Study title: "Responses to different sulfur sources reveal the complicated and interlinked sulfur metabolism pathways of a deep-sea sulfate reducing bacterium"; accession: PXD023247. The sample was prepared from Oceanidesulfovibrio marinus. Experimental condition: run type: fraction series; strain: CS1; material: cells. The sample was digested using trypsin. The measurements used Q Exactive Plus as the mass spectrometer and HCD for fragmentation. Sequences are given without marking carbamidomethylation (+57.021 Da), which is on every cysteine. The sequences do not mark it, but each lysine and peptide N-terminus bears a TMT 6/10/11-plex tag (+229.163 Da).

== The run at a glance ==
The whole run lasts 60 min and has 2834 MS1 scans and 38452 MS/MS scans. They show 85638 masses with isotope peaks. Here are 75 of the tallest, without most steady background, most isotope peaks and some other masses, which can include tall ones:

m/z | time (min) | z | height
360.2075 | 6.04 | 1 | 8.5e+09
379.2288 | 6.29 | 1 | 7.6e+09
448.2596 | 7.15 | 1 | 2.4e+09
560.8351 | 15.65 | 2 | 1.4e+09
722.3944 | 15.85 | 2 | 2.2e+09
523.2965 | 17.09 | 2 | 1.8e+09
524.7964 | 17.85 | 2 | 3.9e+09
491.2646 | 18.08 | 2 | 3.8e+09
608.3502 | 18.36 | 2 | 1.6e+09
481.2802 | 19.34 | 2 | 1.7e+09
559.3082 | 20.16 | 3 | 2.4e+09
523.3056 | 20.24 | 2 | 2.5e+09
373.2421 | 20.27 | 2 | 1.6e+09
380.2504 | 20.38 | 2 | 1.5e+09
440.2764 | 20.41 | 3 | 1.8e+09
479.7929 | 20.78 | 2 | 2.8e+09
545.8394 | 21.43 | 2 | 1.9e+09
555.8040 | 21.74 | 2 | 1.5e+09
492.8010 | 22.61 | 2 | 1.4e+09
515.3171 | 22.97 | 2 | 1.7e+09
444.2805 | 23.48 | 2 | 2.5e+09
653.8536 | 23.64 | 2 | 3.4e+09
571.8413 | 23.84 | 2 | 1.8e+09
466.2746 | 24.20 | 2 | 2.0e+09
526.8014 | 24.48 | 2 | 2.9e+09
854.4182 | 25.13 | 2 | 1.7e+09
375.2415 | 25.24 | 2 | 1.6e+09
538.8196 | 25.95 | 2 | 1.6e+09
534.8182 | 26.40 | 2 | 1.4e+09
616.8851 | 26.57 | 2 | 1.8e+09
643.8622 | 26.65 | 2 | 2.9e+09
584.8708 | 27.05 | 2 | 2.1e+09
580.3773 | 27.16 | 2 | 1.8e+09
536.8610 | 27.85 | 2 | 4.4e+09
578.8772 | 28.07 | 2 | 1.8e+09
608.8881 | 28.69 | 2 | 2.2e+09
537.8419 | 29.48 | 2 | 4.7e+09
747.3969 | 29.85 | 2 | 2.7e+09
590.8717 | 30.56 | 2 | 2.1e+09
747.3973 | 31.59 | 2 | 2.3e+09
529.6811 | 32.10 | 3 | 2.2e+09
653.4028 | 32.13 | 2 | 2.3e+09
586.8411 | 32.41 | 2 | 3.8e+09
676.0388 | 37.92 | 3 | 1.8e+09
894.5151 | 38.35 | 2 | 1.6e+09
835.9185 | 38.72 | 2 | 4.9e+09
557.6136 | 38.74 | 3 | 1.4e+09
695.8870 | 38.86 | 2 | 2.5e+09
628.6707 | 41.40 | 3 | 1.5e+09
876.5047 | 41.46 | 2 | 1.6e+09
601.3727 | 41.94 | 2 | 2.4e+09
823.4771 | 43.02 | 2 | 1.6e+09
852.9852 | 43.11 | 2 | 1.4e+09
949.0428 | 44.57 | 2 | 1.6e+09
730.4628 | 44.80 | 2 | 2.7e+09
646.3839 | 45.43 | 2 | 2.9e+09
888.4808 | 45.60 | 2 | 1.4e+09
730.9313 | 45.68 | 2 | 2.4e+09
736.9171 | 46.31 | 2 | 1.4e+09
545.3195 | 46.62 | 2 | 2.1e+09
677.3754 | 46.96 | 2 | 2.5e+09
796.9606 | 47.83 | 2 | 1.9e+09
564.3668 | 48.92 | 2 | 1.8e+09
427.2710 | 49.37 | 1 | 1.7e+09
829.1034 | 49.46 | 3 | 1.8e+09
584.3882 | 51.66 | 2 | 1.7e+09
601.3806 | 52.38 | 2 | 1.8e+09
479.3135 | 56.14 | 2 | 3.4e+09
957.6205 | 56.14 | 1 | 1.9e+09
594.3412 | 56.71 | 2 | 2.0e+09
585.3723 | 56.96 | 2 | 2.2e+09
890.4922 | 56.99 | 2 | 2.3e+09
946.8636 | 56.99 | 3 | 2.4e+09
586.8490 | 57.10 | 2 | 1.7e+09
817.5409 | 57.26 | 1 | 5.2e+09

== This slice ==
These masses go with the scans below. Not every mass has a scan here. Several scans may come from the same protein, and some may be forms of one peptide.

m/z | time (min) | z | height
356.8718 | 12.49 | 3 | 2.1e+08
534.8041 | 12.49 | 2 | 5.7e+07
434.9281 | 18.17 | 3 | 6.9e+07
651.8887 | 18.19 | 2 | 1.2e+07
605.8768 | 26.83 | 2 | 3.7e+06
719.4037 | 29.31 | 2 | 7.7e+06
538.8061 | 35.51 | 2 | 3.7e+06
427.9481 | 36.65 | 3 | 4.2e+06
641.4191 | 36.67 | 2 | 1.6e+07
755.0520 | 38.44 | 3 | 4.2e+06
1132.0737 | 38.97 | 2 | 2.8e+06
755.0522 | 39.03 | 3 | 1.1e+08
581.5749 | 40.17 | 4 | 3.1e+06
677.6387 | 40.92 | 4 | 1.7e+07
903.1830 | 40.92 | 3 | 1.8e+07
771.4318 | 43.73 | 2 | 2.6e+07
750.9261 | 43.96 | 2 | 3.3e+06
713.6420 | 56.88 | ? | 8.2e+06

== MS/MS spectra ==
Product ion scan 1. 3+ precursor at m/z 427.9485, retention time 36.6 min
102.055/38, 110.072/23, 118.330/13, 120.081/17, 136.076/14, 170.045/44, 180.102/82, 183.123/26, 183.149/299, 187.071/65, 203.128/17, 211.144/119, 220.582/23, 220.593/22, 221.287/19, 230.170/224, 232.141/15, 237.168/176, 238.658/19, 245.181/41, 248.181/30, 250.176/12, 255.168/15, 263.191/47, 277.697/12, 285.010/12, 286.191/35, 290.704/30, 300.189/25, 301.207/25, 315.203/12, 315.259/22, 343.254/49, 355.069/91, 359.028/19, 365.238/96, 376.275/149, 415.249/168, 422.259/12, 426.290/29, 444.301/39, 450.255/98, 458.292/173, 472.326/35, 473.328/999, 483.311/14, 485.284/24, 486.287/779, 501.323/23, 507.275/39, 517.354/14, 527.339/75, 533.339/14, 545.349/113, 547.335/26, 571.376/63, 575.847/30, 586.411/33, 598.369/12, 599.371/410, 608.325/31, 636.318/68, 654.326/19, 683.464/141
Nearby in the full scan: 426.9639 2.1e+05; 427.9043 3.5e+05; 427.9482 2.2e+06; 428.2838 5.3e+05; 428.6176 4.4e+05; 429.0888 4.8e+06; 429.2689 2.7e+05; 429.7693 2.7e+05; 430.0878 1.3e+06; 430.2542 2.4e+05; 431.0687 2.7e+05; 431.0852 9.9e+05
Best match: ANAIPLPK - near certain, 99%
Protein: Type IV pilus assembly protein PilO (E8L03_05340, A0ABX6NF19)
Marked peaks:
183.149 → internal IP-CO
211.144 → internal IP
230.170 → whole tag
237.168 → y2²⁺
301.207 → b1
376.275 → y1
415.249 → b2
458.292 → a3
473.328 → y2
486.287 → b3
571.376 → a4
586.411 → y3
599.371 → b4
683.464 → y4

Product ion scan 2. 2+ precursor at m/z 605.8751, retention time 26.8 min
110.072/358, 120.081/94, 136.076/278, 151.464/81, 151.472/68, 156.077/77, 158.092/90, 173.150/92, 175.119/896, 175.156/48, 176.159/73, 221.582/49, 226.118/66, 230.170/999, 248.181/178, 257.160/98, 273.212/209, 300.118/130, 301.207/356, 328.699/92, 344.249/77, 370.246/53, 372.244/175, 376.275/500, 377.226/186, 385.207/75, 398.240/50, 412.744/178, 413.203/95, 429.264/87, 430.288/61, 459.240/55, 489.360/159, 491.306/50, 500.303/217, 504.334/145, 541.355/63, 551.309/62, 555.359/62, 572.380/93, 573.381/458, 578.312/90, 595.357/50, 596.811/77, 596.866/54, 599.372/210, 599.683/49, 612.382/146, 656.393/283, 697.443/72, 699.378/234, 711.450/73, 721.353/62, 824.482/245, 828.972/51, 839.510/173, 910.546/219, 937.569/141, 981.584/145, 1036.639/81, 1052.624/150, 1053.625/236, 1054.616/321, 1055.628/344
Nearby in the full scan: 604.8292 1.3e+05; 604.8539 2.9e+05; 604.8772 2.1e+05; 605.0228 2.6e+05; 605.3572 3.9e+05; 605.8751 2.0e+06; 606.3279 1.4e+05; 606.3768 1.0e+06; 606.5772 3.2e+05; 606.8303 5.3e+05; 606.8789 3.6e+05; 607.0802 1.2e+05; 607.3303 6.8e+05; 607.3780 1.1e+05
Best match: AAGAVGPALVR - near certain, 99%
Protein: 3-phosphoshikimate 1-carboxyvinyltransferase (aroA, A0ABX6NGV2)
Marked peaks:
158.092 → y1-NH3
175.119 → y1
226.118 → internal GPA
230.170 → whole tag
257.160 → y2-NH3
273.212 → a1
301.207 → b1
344.249 → a2
370.246 → y3-NH3
372.244 → b2
429.264 → b3
500.303 → b4
555.359 → y5
595.357 → y6-NH3
596.866 → precursor-H2O²⁺
599.372 → b5
612.382 → y6
656.393 → b6
711.450 → y7
824.482 → b8
839.510 → y9
910.546 → y10
937.569 → b9
1036.639 → b10

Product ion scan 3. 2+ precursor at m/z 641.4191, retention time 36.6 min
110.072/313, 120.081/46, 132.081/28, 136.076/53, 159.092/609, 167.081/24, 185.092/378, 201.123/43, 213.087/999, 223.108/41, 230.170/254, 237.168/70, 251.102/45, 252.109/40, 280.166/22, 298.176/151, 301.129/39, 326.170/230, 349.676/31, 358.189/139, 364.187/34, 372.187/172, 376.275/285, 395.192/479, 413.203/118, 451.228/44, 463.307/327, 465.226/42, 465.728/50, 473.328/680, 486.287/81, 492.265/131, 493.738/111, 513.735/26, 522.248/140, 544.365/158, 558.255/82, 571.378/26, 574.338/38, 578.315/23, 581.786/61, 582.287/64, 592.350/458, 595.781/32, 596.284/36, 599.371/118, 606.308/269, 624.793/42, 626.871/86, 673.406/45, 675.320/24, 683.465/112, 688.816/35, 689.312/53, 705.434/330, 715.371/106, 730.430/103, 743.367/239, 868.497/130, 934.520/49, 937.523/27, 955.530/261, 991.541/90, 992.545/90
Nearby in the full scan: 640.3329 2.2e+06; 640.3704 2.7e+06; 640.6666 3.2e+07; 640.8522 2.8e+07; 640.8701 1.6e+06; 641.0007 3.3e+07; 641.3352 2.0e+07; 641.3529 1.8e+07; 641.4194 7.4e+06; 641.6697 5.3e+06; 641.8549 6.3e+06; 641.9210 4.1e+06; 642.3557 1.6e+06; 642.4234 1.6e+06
The same neutral mass as scan 1, in a different charge state and at about the same time. Recurring here: that scan's b3, b4, y1, y2 and y4.
Best match: ANAIPLPK - very likely, 90%
Protein: Type IV pilus assembly protein PilO (E8L03_05340, A0ABX6NF19)
Marked peaks:
230.170 → whole tag
376.275 → y1
473.328 → y2
486.287 → b3
571.378 → a4
599.371 → b4
683.465 → y4
Likely also present: FDNHWGGFGEAPK, charge 3, m/z 640.67; its peaks: b2 492.265, y3 544.365, b3 606.308, y4 673.406, y5 730.430, b4 743.367, y7 934.520, y8 991.541

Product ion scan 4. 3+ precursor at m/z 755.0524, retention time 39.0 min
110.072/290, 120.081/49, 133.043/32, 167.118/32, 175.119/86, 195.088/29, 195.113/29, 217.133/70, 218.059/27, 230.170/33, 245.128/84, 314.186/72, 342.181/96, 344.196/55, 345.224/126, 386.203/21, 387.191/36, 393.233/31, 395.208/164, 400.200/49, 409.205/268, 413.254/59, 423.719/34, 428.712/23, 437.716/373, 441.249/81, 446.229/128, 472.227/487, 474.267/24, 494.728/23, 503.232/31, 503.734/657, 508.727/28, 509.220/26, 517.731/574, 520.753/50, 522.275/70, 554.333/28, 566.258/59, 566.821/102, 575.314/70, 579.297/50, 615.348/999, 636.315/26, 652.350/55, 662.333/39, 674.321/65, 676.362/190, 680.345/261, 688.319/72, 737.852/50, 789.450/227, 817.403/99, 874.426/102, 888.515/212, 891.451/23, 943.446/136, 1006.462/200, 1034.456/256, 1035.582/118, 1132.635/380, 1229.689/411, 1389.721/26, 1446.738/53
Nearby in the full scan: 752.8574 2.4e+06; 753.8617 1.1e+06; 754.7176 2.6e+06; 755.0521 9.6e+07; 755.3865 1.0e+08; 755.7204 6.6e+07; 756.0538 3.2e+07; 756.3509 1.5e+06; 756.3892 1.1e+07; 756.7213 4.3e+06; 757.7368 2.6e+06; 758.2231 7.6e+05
Best match: YEGTHGCPPFVLTTEGLR - near certain, 99%
Protein: 3-phosphoshikimate 1-carboxyvinyltransferase (aroA, A0ABX6NGV2)
Marked peaks:
110.072 → imm H
120.081 → imm F
133.043 → imm C(cam)
167.118 → internal PP-CO
175.119 → y1
195.088 → internal HG
195.113 → internal PP
217.133 → internal PF-CO
218.059 → internal GC
230.170 → whole tag
245.128 → internal PF
342.181 → internal PPF
344.196 → internal PFV
345.224 → y3
393.233 → b1
400.200 → b5-H2O²⁺
409.205 → b5²⁺
428.712 → b6-H2O²⁺
437.716 → b6²⁺
441.249 → internal PPFV
474.267 → y4
508.727 → b7-H2O²⁺
517.731 → b7²⁺
522.275 → b2
554.333 → internal PPFVL
566.258 → b8²⁺
566.821 → y10²⁺
575.314 → y5
579.297 → b3
615.348 → y11²⁺
652.350 → a4
662.333 → b4-H2O
676.362 → y6
680.345 → b4
688.319 → b10²⁺
737.852 → b11²⁺
789.450 → y7
817.403 → b5
874.426 → b6
888.515 → y8
1006.462 → a7
1034.456 → b7
1035.582 → y9
1132.635 → y10
1229.689 → y11
1389.721 → y12
1446.738 → y13

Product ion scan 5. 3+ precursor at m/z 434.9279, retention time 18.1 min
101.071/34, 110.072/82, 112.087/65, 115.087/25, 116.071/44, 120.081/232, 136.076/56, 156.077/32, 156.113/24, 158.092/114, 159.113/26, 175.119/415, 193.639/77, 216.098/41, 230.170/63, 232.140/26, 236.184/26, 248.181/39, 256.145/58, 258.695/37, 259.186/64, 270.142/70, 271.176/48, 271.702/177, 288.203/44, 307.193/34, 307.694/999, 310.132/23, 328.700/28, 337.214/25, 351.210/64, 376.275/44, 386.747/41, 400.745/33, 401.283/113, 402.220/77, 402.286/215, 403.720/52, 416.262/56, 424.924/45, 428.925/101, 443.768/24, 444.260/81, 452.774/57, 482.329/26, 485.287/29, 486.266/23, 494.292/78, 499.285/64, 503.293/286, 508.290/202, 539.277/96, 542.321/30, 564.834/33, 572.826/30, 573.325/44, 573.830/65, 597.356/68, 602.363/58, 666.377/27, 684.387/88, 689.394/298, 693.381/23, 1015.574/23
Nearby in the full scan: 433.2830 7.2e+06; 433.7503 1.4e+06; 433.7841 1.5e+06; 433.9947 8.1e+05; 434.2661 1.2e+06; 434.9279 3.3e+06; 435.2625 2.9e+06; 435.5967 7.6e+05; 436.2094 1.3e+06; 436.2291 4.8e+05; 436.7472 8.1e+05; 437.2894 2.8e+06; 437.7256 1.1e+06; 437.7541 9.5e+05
Best match: RLDSVSQIR - near certain, 99%
Protein: Protein-glutamate methylesterase/protein-glutamine glutaminase (cheB, A0A6P1ZIT9)
Marked peaks:
101.071 → imm Q
112.087 → imm R-NH3
158.092 → y1-NH3
175.119 → y1
193.639 → b1²⁺
216.098 → internal SQ
230.170 → whole tag
271.176 → y2-NH3
288.203 → y2
307.694 → b3²⁺
351.210 → b4²⁺
400.745 → b5²⁺
416.262 → y3
428.925 → precursor-H2O³⁺
444.260 → b6²⁺
482.329 → b2-NH3
485.287 → y4-H2O
486.266 → y4-NH3
499.285 → b7-H2O²⁺
503.293 → y4
508.290 → b7²⁺
564.834 → b8²⁺
597.356 → b3-NH3
602.363 → y5
684.387 → b4-NH3
689.394 → y6
1015.574 → b7

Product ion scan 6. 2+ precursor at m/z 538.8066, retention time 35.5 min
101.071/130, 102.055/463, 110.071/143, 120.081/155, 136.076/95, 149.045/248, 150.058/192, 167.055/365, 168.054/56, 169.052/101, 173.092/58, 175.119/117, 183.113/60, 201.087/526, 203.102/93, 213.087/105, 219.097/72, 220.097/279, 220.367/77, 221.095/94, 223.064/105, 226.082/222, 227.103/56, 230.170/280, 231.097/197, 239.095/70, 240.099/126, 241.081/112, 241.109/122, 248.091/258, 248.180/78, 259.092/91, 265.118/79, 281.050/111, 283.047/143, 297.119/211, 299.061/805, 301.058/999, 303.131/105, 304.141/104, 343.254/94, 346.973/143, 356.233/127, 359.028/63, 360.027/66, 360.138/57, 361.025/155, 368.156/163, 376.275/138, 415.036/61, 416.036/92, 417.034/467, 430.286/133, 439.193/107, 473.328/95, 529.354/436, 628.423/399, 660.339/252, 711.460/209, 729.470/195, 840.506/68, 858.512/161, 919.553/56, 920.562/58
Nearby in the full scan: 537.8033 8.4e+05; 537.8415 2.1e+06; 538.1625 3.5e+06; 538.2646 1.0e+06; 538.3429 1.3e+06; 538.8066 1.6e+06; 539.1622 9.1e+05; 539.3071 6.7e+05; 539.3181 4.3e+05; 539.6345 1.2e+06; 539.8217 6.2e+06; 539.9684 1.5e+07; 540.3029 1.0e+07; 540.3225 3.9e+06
Best match: LSVVTEEA - very likely, 85% / something unlisted - long shot, 15%
Protein: Type IV pilus assembly protein PilO (E8L03_05340, A0ABX6NF19)
Marked peaks:
102.055 → imm E
201.087 → y2-H2O
219.097 → y2
230.170 → whole tag
343.254 → b1
430.286 → b2
529.354 → b3
628.423 → b4
711.460 → b5-H2O
729.470 → b5
840.506 → b6-H2O
858.512 → b6

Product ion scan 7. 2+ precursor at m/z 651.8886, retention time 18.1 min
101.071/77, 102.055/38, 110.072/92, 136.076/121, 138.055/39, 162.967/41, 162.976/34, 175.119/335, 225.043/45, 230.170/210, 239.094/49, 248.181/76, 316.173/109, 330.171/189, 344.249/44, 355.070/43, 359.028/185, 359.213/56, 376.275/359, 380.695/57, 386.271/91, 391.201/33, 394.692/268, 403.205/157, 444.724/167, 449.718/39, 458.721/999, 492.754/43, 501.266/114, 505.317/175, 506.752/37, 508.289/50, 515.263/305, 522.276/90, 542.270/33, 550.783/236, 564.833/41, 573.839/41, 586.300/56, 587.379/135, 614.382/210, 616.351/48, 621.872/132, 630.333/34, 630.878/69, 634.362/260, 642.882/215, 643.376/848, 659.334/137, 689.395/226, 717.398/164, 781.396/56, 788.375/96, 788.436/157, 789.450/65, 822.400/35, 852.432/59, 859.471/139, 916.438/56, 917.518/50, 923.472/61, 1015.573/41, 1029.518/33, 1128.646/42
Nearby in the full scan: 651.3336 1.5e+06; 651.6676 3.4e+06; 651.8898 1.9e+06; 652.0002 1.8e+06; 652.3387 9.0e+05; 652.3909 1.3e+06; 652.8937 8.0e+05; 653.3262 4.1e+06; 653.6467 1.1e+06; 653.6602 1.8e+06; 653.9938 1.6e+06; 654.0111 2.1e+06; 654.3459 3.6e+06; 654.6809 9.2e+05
Same neutral mass as scan 5, at another charge and at about the same time. Recurring here: that scan's b7, b7²⁺, b8²⁺, y1 and y6.
Best match: RLDSVSQIR - very likely, 90%
Protein: Protein-glutamate methylesterase/protein-glutamine glutaminase (cheB, A0A6P1ZIT9)
Marked peaks:
101.071 → imm Q
175.119 → y1
230.170 → whole tag
386.271 → b1
508.289 → b7²⁺
564.833 → b8²⁺
614.382 → b3
642.882 → precursor-H2O²⁺
643.376 → precursor-NH3²⁺
689.395 → y6
1015.573 → b7
1128.646 → b8

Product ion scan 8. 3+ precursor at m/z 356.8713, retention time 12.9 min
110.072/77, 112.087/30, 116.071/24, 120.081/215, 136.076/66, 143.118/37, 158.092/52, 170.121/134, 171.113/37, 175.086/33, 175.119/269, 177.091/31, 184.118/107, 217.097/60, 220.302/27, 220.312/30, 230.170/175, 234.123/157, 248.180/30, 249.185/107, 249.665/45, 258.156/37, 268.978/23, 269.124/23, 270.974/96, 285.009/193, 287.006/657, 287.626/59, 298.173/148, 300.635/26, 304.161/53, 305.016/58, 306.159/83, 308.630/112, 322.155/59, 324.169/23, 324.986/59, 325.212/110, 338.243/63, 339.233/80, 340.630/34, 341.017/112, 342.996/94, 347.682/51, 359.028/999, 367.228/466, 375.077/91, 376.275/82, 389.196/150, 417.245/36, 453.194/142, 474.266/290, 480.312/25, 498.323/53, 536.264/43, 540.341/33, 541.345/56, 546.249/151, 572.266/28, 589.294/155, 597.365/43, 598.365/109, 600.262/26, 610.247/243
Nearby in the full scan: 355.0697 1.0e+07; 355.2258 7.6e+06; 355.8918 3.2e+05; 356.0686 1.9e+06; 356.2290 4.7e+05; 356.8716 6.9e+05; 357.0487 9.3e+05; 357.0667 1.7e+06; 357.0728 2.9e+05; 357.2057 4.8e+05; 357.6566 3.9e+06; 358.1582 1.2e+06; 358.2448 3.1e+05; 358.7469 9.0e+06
Best match: HLN[Deamidated]GIER - near certain, 99%
Protein: 3-phosphoshikimate 1-carboxyvinyltransferase (aroA, A0ABX6NGV2)
Marked peaks:
110.072 → imm H
112.087 → imm R-NH3
158.092 → y1-NH3
175.119 → y1
184.118 → b1²⁺
230.170 → whole tag
298.173 → b3²⁺
304.161 → y2
339.233 → a1
367.228 → b1
417.245 → y3
474.266 → y4
480.312 → b2
572.266 → y5-NH3
589.294 → y5

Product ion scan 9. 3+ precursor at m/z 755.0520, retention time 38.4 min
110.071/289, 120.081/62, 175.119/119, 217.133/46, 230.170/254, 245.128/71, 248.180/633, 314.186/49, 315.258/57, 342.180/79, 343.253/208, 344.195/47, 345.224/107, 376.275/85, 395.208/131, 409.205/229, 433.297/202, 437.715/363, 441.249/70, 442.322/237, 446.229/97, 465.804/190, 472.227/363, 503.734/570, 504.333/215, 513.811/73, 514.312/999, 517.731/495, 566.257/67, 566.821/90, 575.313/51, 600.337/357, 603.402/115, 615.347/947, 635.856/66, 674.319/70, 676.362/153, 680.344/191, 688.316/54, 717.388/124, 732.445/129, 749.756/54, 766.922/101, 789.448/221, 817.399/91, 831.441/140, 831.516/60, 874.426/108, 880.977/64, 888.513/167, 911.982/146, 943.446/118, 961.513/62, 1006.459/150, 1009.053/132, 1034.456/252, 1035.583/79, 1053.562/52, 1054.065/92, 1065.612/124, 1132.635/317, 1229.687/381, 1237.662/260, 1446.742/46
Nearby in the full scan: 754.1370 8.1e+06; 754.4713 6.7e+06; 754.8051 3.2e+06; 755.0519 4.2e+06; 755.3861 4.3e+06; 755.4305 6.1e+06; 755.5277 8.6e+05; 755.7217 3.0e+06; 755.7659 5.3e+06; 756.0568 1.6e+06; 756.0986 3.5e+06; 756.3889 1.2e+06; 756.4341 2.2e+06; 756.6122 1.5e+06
Same precursor as scan 4. Recurring here: that scan's y7, y8, y9, y10, y10²⁺, y11, y11²⁺ and y13.
Best match: YEGTHGCPPFVLTTEGLR - near certain, 99%
Protein: 3-phosphoshikimate 1-carboxyvinyltransferase (aroA, A0ABX6NGV2)
Marked peaks:
110.071 → imm H
120.081 → imm F
175.119 → y1
217.133 → internal PF-CO
230.170 → whole tag
245.128 → internal PF
342.180 → internal PPF
344.195 → internal PFV
345.224 → y3
409.205 → b5²⁺
437.715 → b6²⁺
441.249 → internal PPFV
517.731 → b7²⁺
566.257 → b8²⁺
566.821 → y10²⁺
575.313 → y5
615.347 → y11²⁺
676.362 → y6
680.344 → b4
688.316 → b10²⁺
789.448 → y7
817.399 → b5
874.426 → b6
888.513 → y8
1006.459 → a7
1034.456 → b7
1035.583 → y9
1132.635 → y10
1229.687 → y11
1446.742 → y13

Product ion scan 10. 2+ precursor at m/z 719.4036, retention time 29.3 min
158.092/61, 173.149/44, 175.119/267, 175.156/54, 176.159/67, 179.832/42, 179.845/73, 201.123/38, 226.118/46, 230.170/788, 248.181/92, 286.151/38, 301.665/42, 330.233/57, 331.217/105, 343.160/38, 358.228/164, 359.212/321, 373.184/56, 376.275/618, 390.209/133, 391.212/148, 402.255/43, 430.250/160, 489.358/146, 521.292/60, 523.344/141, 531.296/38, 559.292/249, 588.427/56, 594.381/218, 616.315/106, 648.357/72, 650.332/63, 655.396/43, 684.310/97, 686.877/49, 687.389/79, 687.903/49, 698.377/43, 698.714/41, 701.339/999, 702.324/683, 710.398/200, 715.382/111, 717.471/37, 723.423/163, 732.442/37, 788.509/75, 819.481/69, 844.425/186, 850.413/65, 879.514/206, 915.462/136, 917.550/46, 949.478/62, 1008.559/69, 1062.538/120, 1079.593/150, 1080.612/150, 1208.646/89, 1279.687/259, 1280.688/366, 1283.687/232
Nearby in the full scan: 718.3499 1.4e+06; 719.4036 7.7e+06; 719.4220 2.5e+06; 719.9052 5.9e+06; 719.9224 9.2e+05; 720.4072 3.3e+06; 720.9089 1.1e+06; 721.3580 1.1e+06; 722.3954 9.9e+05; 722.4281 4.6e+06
Best match: EAEGVEAFK - near certain, 99%
Protein: Protein-glutamate methylesterase/protein-glutamine glutaminase (cheB, A0A6P1ZIT9)
Marked peaks:
230.170 → whole tag
331.217 → a1
359.212 → b1
376.275 → y1
402.255 → a2
430.250 → b2
523.344 → y2
531.296 → a3
559.292 → b3
594.381 → y3
616.315 → b4
687.389 → a5
710.398 → precursor-H2O²⁺
715.382 → b5
723.423 → y4
844.425 → b6
879.514 → y6
915.462 → b7
1008.559 → y7
1062.538 → b8
1079.593 → y8

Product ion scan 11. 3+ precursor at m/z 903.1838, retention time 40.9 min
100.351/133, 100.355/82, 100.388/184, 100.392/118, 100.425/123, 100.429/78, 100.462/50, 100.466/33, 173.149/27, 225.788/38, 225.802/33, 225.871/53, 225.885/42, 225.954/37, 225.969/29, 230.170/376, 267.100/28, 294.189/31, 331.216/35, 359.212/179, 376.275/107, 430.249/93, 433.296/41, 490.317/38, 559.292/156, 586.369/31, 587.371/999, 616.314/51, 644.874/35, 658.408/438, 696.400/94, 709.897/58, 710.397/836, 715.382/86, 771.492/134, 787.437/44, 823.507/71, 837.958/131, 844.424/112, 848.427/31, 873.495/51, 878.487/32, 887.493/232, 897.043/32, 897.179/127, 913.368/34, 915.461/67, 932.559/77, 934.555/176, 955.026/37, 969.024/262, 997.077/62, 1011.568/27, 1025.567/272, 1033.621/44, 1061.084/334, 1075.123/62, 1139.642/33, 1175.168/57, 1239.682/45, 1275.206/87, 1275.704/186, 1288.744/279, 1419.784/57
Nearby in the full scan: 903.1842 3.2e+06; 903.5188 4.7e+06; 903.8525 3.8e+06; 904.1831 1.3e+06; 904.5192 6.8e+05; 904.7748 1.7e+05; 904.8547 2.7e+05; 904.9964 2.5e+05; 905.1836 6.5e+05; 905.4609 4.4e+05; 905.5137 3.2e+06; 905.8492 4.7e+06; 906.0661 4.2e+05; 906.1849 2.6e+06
Relative to scan 10, the neutral mass is about 1269.74 Da heavier. The peaks in common include that scan's b1, b2, b3, b4, b5, b6, b7 and y1.
Best match: EAEGVEAFKPGTVYIAPGGK - near certain, 99%
Protein: Protein-glutamate methylesterase/protein-glutamine glutaminase (cheB, A0A6P1ZIT9)
Marked peaks:
230.170 → whole tag
294.189 → y4²⁺
331.216 → a1
359.212 → b1
376.275 → y1
430.249 → b2
433.296 → y2
490.317 → y3
559.292 → b3
587.371 → y4
616.314 → b4
644.874 → y11²⁺
658.408 → y5
710.397 → b9²⁺
715.382 → b5
771.492 → y6
787.437 → b11²⁺
823.507 → y12²⁺
837.958 → b12²⁺
844.424 → b6
878.487 → b13-H2O²⁺
887.493 → b13²⁺
897.043 → y13²⁺
897.179 → precursor-H2O³⁺
915.461 → b7
932.559 → y14²⁺
934.555 → y7
969.024 → b14²⁺
997.077 → y15²⁺
1025.567 → b15²⁺
1033.621 → y8
1061.084 → b16²⁺
1075.123 → y17²⁺
1139.642 → y18²⁺
1175.168 → y19²⁺
1288.744 → y11
1419.784 → b9

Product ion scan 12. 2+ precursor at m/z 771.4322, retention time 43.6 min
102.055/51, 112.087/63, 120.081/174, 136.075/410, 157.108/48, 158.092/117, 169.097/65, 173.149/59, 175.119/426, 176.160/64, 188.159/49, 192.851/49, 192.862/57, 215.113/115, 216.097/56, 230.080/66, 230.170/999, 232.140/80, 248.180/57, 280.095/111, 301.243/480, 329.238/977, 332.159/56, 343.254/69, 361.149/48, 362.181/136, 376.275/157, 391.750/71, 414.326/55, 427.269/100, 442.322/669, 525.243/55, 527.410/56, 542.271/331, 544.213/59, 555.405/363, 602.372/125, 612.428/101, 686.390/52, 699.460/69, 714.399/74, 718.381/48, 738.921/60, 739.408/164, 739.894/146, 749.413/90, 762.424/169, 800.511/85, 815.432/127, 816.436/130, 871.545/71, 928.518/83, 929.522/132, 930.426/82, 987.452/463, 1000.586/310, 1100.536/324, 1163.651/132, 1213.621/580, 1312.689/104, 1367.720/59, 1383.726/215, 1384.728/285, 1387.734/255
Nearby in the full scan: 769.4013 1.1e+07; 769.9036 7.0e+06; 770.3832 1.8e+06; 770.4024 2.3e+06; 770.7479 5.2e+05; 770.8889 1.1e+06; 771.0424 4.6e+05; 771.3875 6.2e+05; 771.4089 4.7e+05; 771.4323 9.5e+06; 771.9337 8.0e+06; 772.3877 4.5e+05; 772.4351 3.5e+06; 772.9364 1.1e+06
Best match: VLIGSTAEYFGR - near certain, 99%
Protein: Protein-glutamate methylesterase/protein-glutamine glutaminase (cheB, A0A6P1ZIT9)
Marked peaks:
102.055 → imm E
112.087 → imm R-NH3
120.081 → imm F
136.075 → imm Y
157.108 → y1-H2O
158.092 → y1-NH3
175.119 → y1
215.113 → y2-NH3
230.170 → whole tag
232.140 → y2
301.243 → a1
329.238 → b1
362.181 → y3-NH3
414.326 → a2
442.322 → b2
525.243 → y4-NH3
527.410 → a3
542.271 → y4
555.405 → b3
612.428 → b4
699.460 → b5
762.424 → precursor-H2O²⁺
800.511 → b6
871.545 → b7
930.426 → y8
987.452 → y9
1000.586 → b8
1100.536 → y10
1163.651 → b9
1213.621 → y11

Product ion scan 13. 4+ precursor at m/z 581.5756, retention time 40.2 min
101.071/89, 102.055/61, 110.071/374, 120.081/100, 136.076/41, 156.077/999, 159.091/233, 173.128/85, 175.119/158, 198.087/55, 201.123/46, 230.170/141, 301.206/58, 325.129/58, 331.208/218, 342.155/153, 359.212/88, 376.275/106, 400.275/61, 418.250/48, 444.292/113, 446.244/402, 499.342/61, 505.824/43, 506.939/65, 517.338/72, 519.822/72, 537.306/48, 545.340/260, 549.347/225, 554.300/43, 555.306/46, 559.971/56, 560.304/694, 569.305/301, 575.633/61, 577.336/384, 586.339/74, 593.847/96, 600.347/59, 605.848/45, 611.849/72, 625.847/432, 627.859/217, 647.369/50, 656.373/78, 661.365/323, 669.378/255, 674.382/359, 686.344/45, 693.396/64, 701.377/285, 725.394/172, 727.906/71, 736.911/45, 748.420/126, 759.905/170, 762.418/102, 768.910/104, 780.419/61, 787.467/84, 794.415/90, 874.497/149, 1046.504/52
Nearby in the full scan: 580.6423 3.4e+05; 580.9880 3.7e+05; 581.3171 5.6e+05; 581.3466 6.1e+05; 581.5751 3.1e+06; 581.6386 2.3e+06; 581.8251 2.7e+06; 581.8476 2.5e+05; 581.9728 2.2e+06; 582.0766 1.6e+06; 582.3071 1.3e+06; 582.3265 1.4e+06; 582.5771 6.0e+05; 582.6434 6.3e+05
Best match: M[Oxidation]HERPIGALAQSLETLGVR - near certain, 99%
Protein: 3-phosphoshikimate 1-carboxyvinyltransferase (aroA, A0ABX6NGV2)
Marked peaks:
101.071 → imm Q
102.055 → imm E
110.071 → imm H
173.128 → internal SL-CO
175.119 → y1
201.123 → internal SL
230.170 → whole tag
331.208 → y3
444.292 → y4
545.340 → y5
560.304 → b8-H2O²⁺
569.305 → b8²⁺
593.847 → y11²⁺
625.847 → b9²⁺
656.373 → y6-H2O
661.365 → b10²⁺
674.382 → y6
725.394 → b11²⁺
759.905 → b12-H2O²⁺
768.910 → b12²⁺
787.467 → y7
874.497 → y8

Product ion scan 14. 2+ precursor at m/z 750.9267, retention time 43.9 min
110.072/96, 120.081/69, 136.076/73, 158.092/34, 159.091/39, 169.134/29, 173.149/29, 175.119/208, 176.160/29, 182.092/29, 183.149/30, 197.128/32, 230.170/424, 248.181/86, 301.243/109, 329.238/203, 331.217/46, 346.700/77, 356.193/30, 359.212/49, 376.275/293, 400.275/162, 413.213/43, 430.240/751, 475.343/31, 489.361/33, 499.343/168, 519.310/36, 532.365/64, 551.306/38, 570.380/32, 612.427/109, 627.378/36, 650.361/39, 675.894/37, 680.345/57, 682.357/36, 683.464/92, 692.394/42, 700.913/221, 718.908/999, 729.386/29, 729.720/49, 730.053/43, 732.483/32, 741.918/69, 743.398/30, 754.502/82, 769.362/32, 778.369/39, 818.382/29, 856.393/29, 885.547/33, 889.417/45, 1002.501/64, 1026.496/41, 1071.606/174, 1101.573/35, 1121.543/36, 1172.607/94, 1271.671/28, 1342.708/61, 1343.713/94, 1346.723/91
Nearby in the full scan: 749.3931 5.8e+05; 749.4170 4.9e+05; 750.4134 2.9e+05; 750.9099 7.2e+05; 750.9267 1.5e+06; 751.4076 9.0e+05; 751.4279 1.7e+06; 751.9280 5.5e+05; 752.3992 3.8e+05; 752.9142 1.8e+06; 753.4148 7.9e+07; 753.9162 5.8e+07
Best match: VAVLAAMADGPTR - near certain, 99%
Protein: 3-phosphoshikimate 1-carboxyvinyltransferase (aroA, A0ABX6NGV2)
Marked peaks:
158.092 → y1-NH3
175.119 → y1
230.170 → whole tag
301.243 → a1
329.238 → b1
356.193 → y3-NH3
400.275 → b2
413.213 → y4-NH3
430.240 → y4
499.343 → b3
612.427 → b4
683.464 → b5
741.918 → precursor-H2O²⁺
754.502 → b6
818.382 → y8
885.547 → b7
889.417 → y9
1002.501 → y10
1071.606 → b9
1101.573 → y11
1172.607 → y12

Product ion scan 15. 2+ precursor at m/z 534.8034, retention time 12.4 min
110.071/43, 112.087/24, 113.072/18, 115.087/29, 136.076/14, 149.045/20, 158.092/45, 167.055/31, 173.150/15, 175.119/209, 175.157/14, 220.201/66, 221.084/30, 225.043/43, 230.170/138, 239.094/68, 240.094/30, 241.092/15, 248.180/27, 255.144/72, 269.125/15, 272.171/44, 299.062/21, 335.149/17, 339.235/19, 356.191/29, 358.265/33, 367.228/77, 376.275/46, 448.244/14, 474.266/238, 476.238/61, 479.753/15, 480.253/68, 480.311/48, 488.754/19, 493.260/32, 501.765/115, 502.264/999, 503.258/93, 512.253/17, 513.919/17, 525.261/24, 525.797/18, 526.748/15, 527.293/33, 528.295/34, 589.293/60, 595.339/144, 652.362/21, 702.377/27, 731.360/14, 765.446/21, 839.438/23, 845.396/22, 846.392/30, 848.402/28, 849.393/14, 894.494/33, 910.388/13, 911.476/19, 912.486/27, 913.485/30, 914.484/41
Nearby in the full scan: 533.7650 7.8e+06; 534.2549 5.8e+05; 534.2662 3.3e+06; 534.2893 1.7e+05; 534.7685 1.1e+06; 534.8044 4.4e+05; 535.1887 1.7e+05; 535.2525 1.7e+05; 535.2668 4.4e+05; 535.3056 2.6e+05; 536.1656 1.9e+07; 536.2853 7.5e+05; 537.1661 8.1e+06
Same neutral mass as scan 8, in a different charge state and at about the same time. The peaks in common include that scan's b1, b2, y1, y4 and y5.
Best match: HLN[Deamidated]GIER - near certain, 99%
Protein: 3-phosphoshikimate 1-carboxyvinyltransferase (aroA, A0ABX6NGV2)
Marked peaks:
110.071 → imm H
112.087 → imm R-NH3
158.092 → y1-NH3
175.119 → y1
230.170 → whole tag
339.235 → a1
367.228 → b1
474.266 → y4
480.311 → b2
525.797 → precursor-H2O²⁺
589.293 → y5
595.339 → b3
652.362 → b4
702.377 → y6
765.446 → b5
894.494 → b6

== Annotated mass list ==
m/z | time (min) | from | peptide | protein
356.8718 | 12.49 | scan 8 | HLN[Deamidated]GIER | aroA
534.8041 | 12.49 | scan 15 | HLN[Deamidated]GIER | aroA
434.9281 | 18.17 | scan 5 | RLDSVSQIR | cheB
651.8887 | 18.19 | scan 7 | RLDSVSQIR | cheB
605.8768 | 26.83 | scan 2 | AAGAVGPALVR | aroA
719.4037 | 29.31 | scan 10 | EAEGVEAFK | cheB
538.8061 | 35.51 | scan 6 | LSVVTEEA | Type IV pilus assembly protein PilO (A0ABX6NF19)
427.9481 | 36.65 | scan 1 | ANAIPLPK | Type IV pilus assembly protein PilO (A0ABX6NF19)
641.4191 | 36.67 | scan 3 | ANAIPLPK | Type IV pilus assembly protein PilO (A0ABX6NF19)
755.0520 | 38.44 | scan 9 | YEGTHGCPPFVLTTEGLR | aroA
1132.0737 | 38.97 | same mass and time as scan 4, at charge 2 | YEGTHGCPPFVLTTEGLR | aroA
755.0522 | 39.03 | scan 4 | YEGTHGCPPFVLTTEGLR | aroA
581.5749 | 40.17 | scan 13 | M[Oxidation]HERPIGALAQSLETLGVR | aroA
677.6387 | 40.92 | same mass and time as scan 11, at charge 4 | EAEGVEAFKPGTVYIAPGGK | cheB
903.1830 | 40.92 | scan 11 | EAEGVEAFKPGTVYIAPGGK | cheB
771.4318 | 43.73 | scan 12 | VLIGSTAEYFGR | cheB
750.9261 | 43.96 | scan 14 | VAVLAAMADGPTR | aroA
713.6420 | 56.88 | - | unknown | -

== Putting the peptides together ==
- Scans 1, 3 and 6: 2 peptides of Type IV pilus assembly protein PilO (E8L03_05340, A0ABX6NF19). These scans cover residues 2-9 and 173-180 of its 180 residues.
- Scans 2, 4, 8, 9, 13, 14 and 15: 5 peptides of 3-phosphoshikimate 1-carboxyvinyltransferase (aroA, A0ABX6NGV2). These scans cover residues 121-139, 142-159, 272-282, 321-327 and 339-351 of its 455 residues.
- Scans 5, 7, 10, 11 and 12: 4 peptides of Protein-glutamate methylesterase/protein-glutamine glutaminase (cheB, A0A6P1ZIT9). These scans cover residues 217-225, 228-247 and 277-288 of its 359 residues.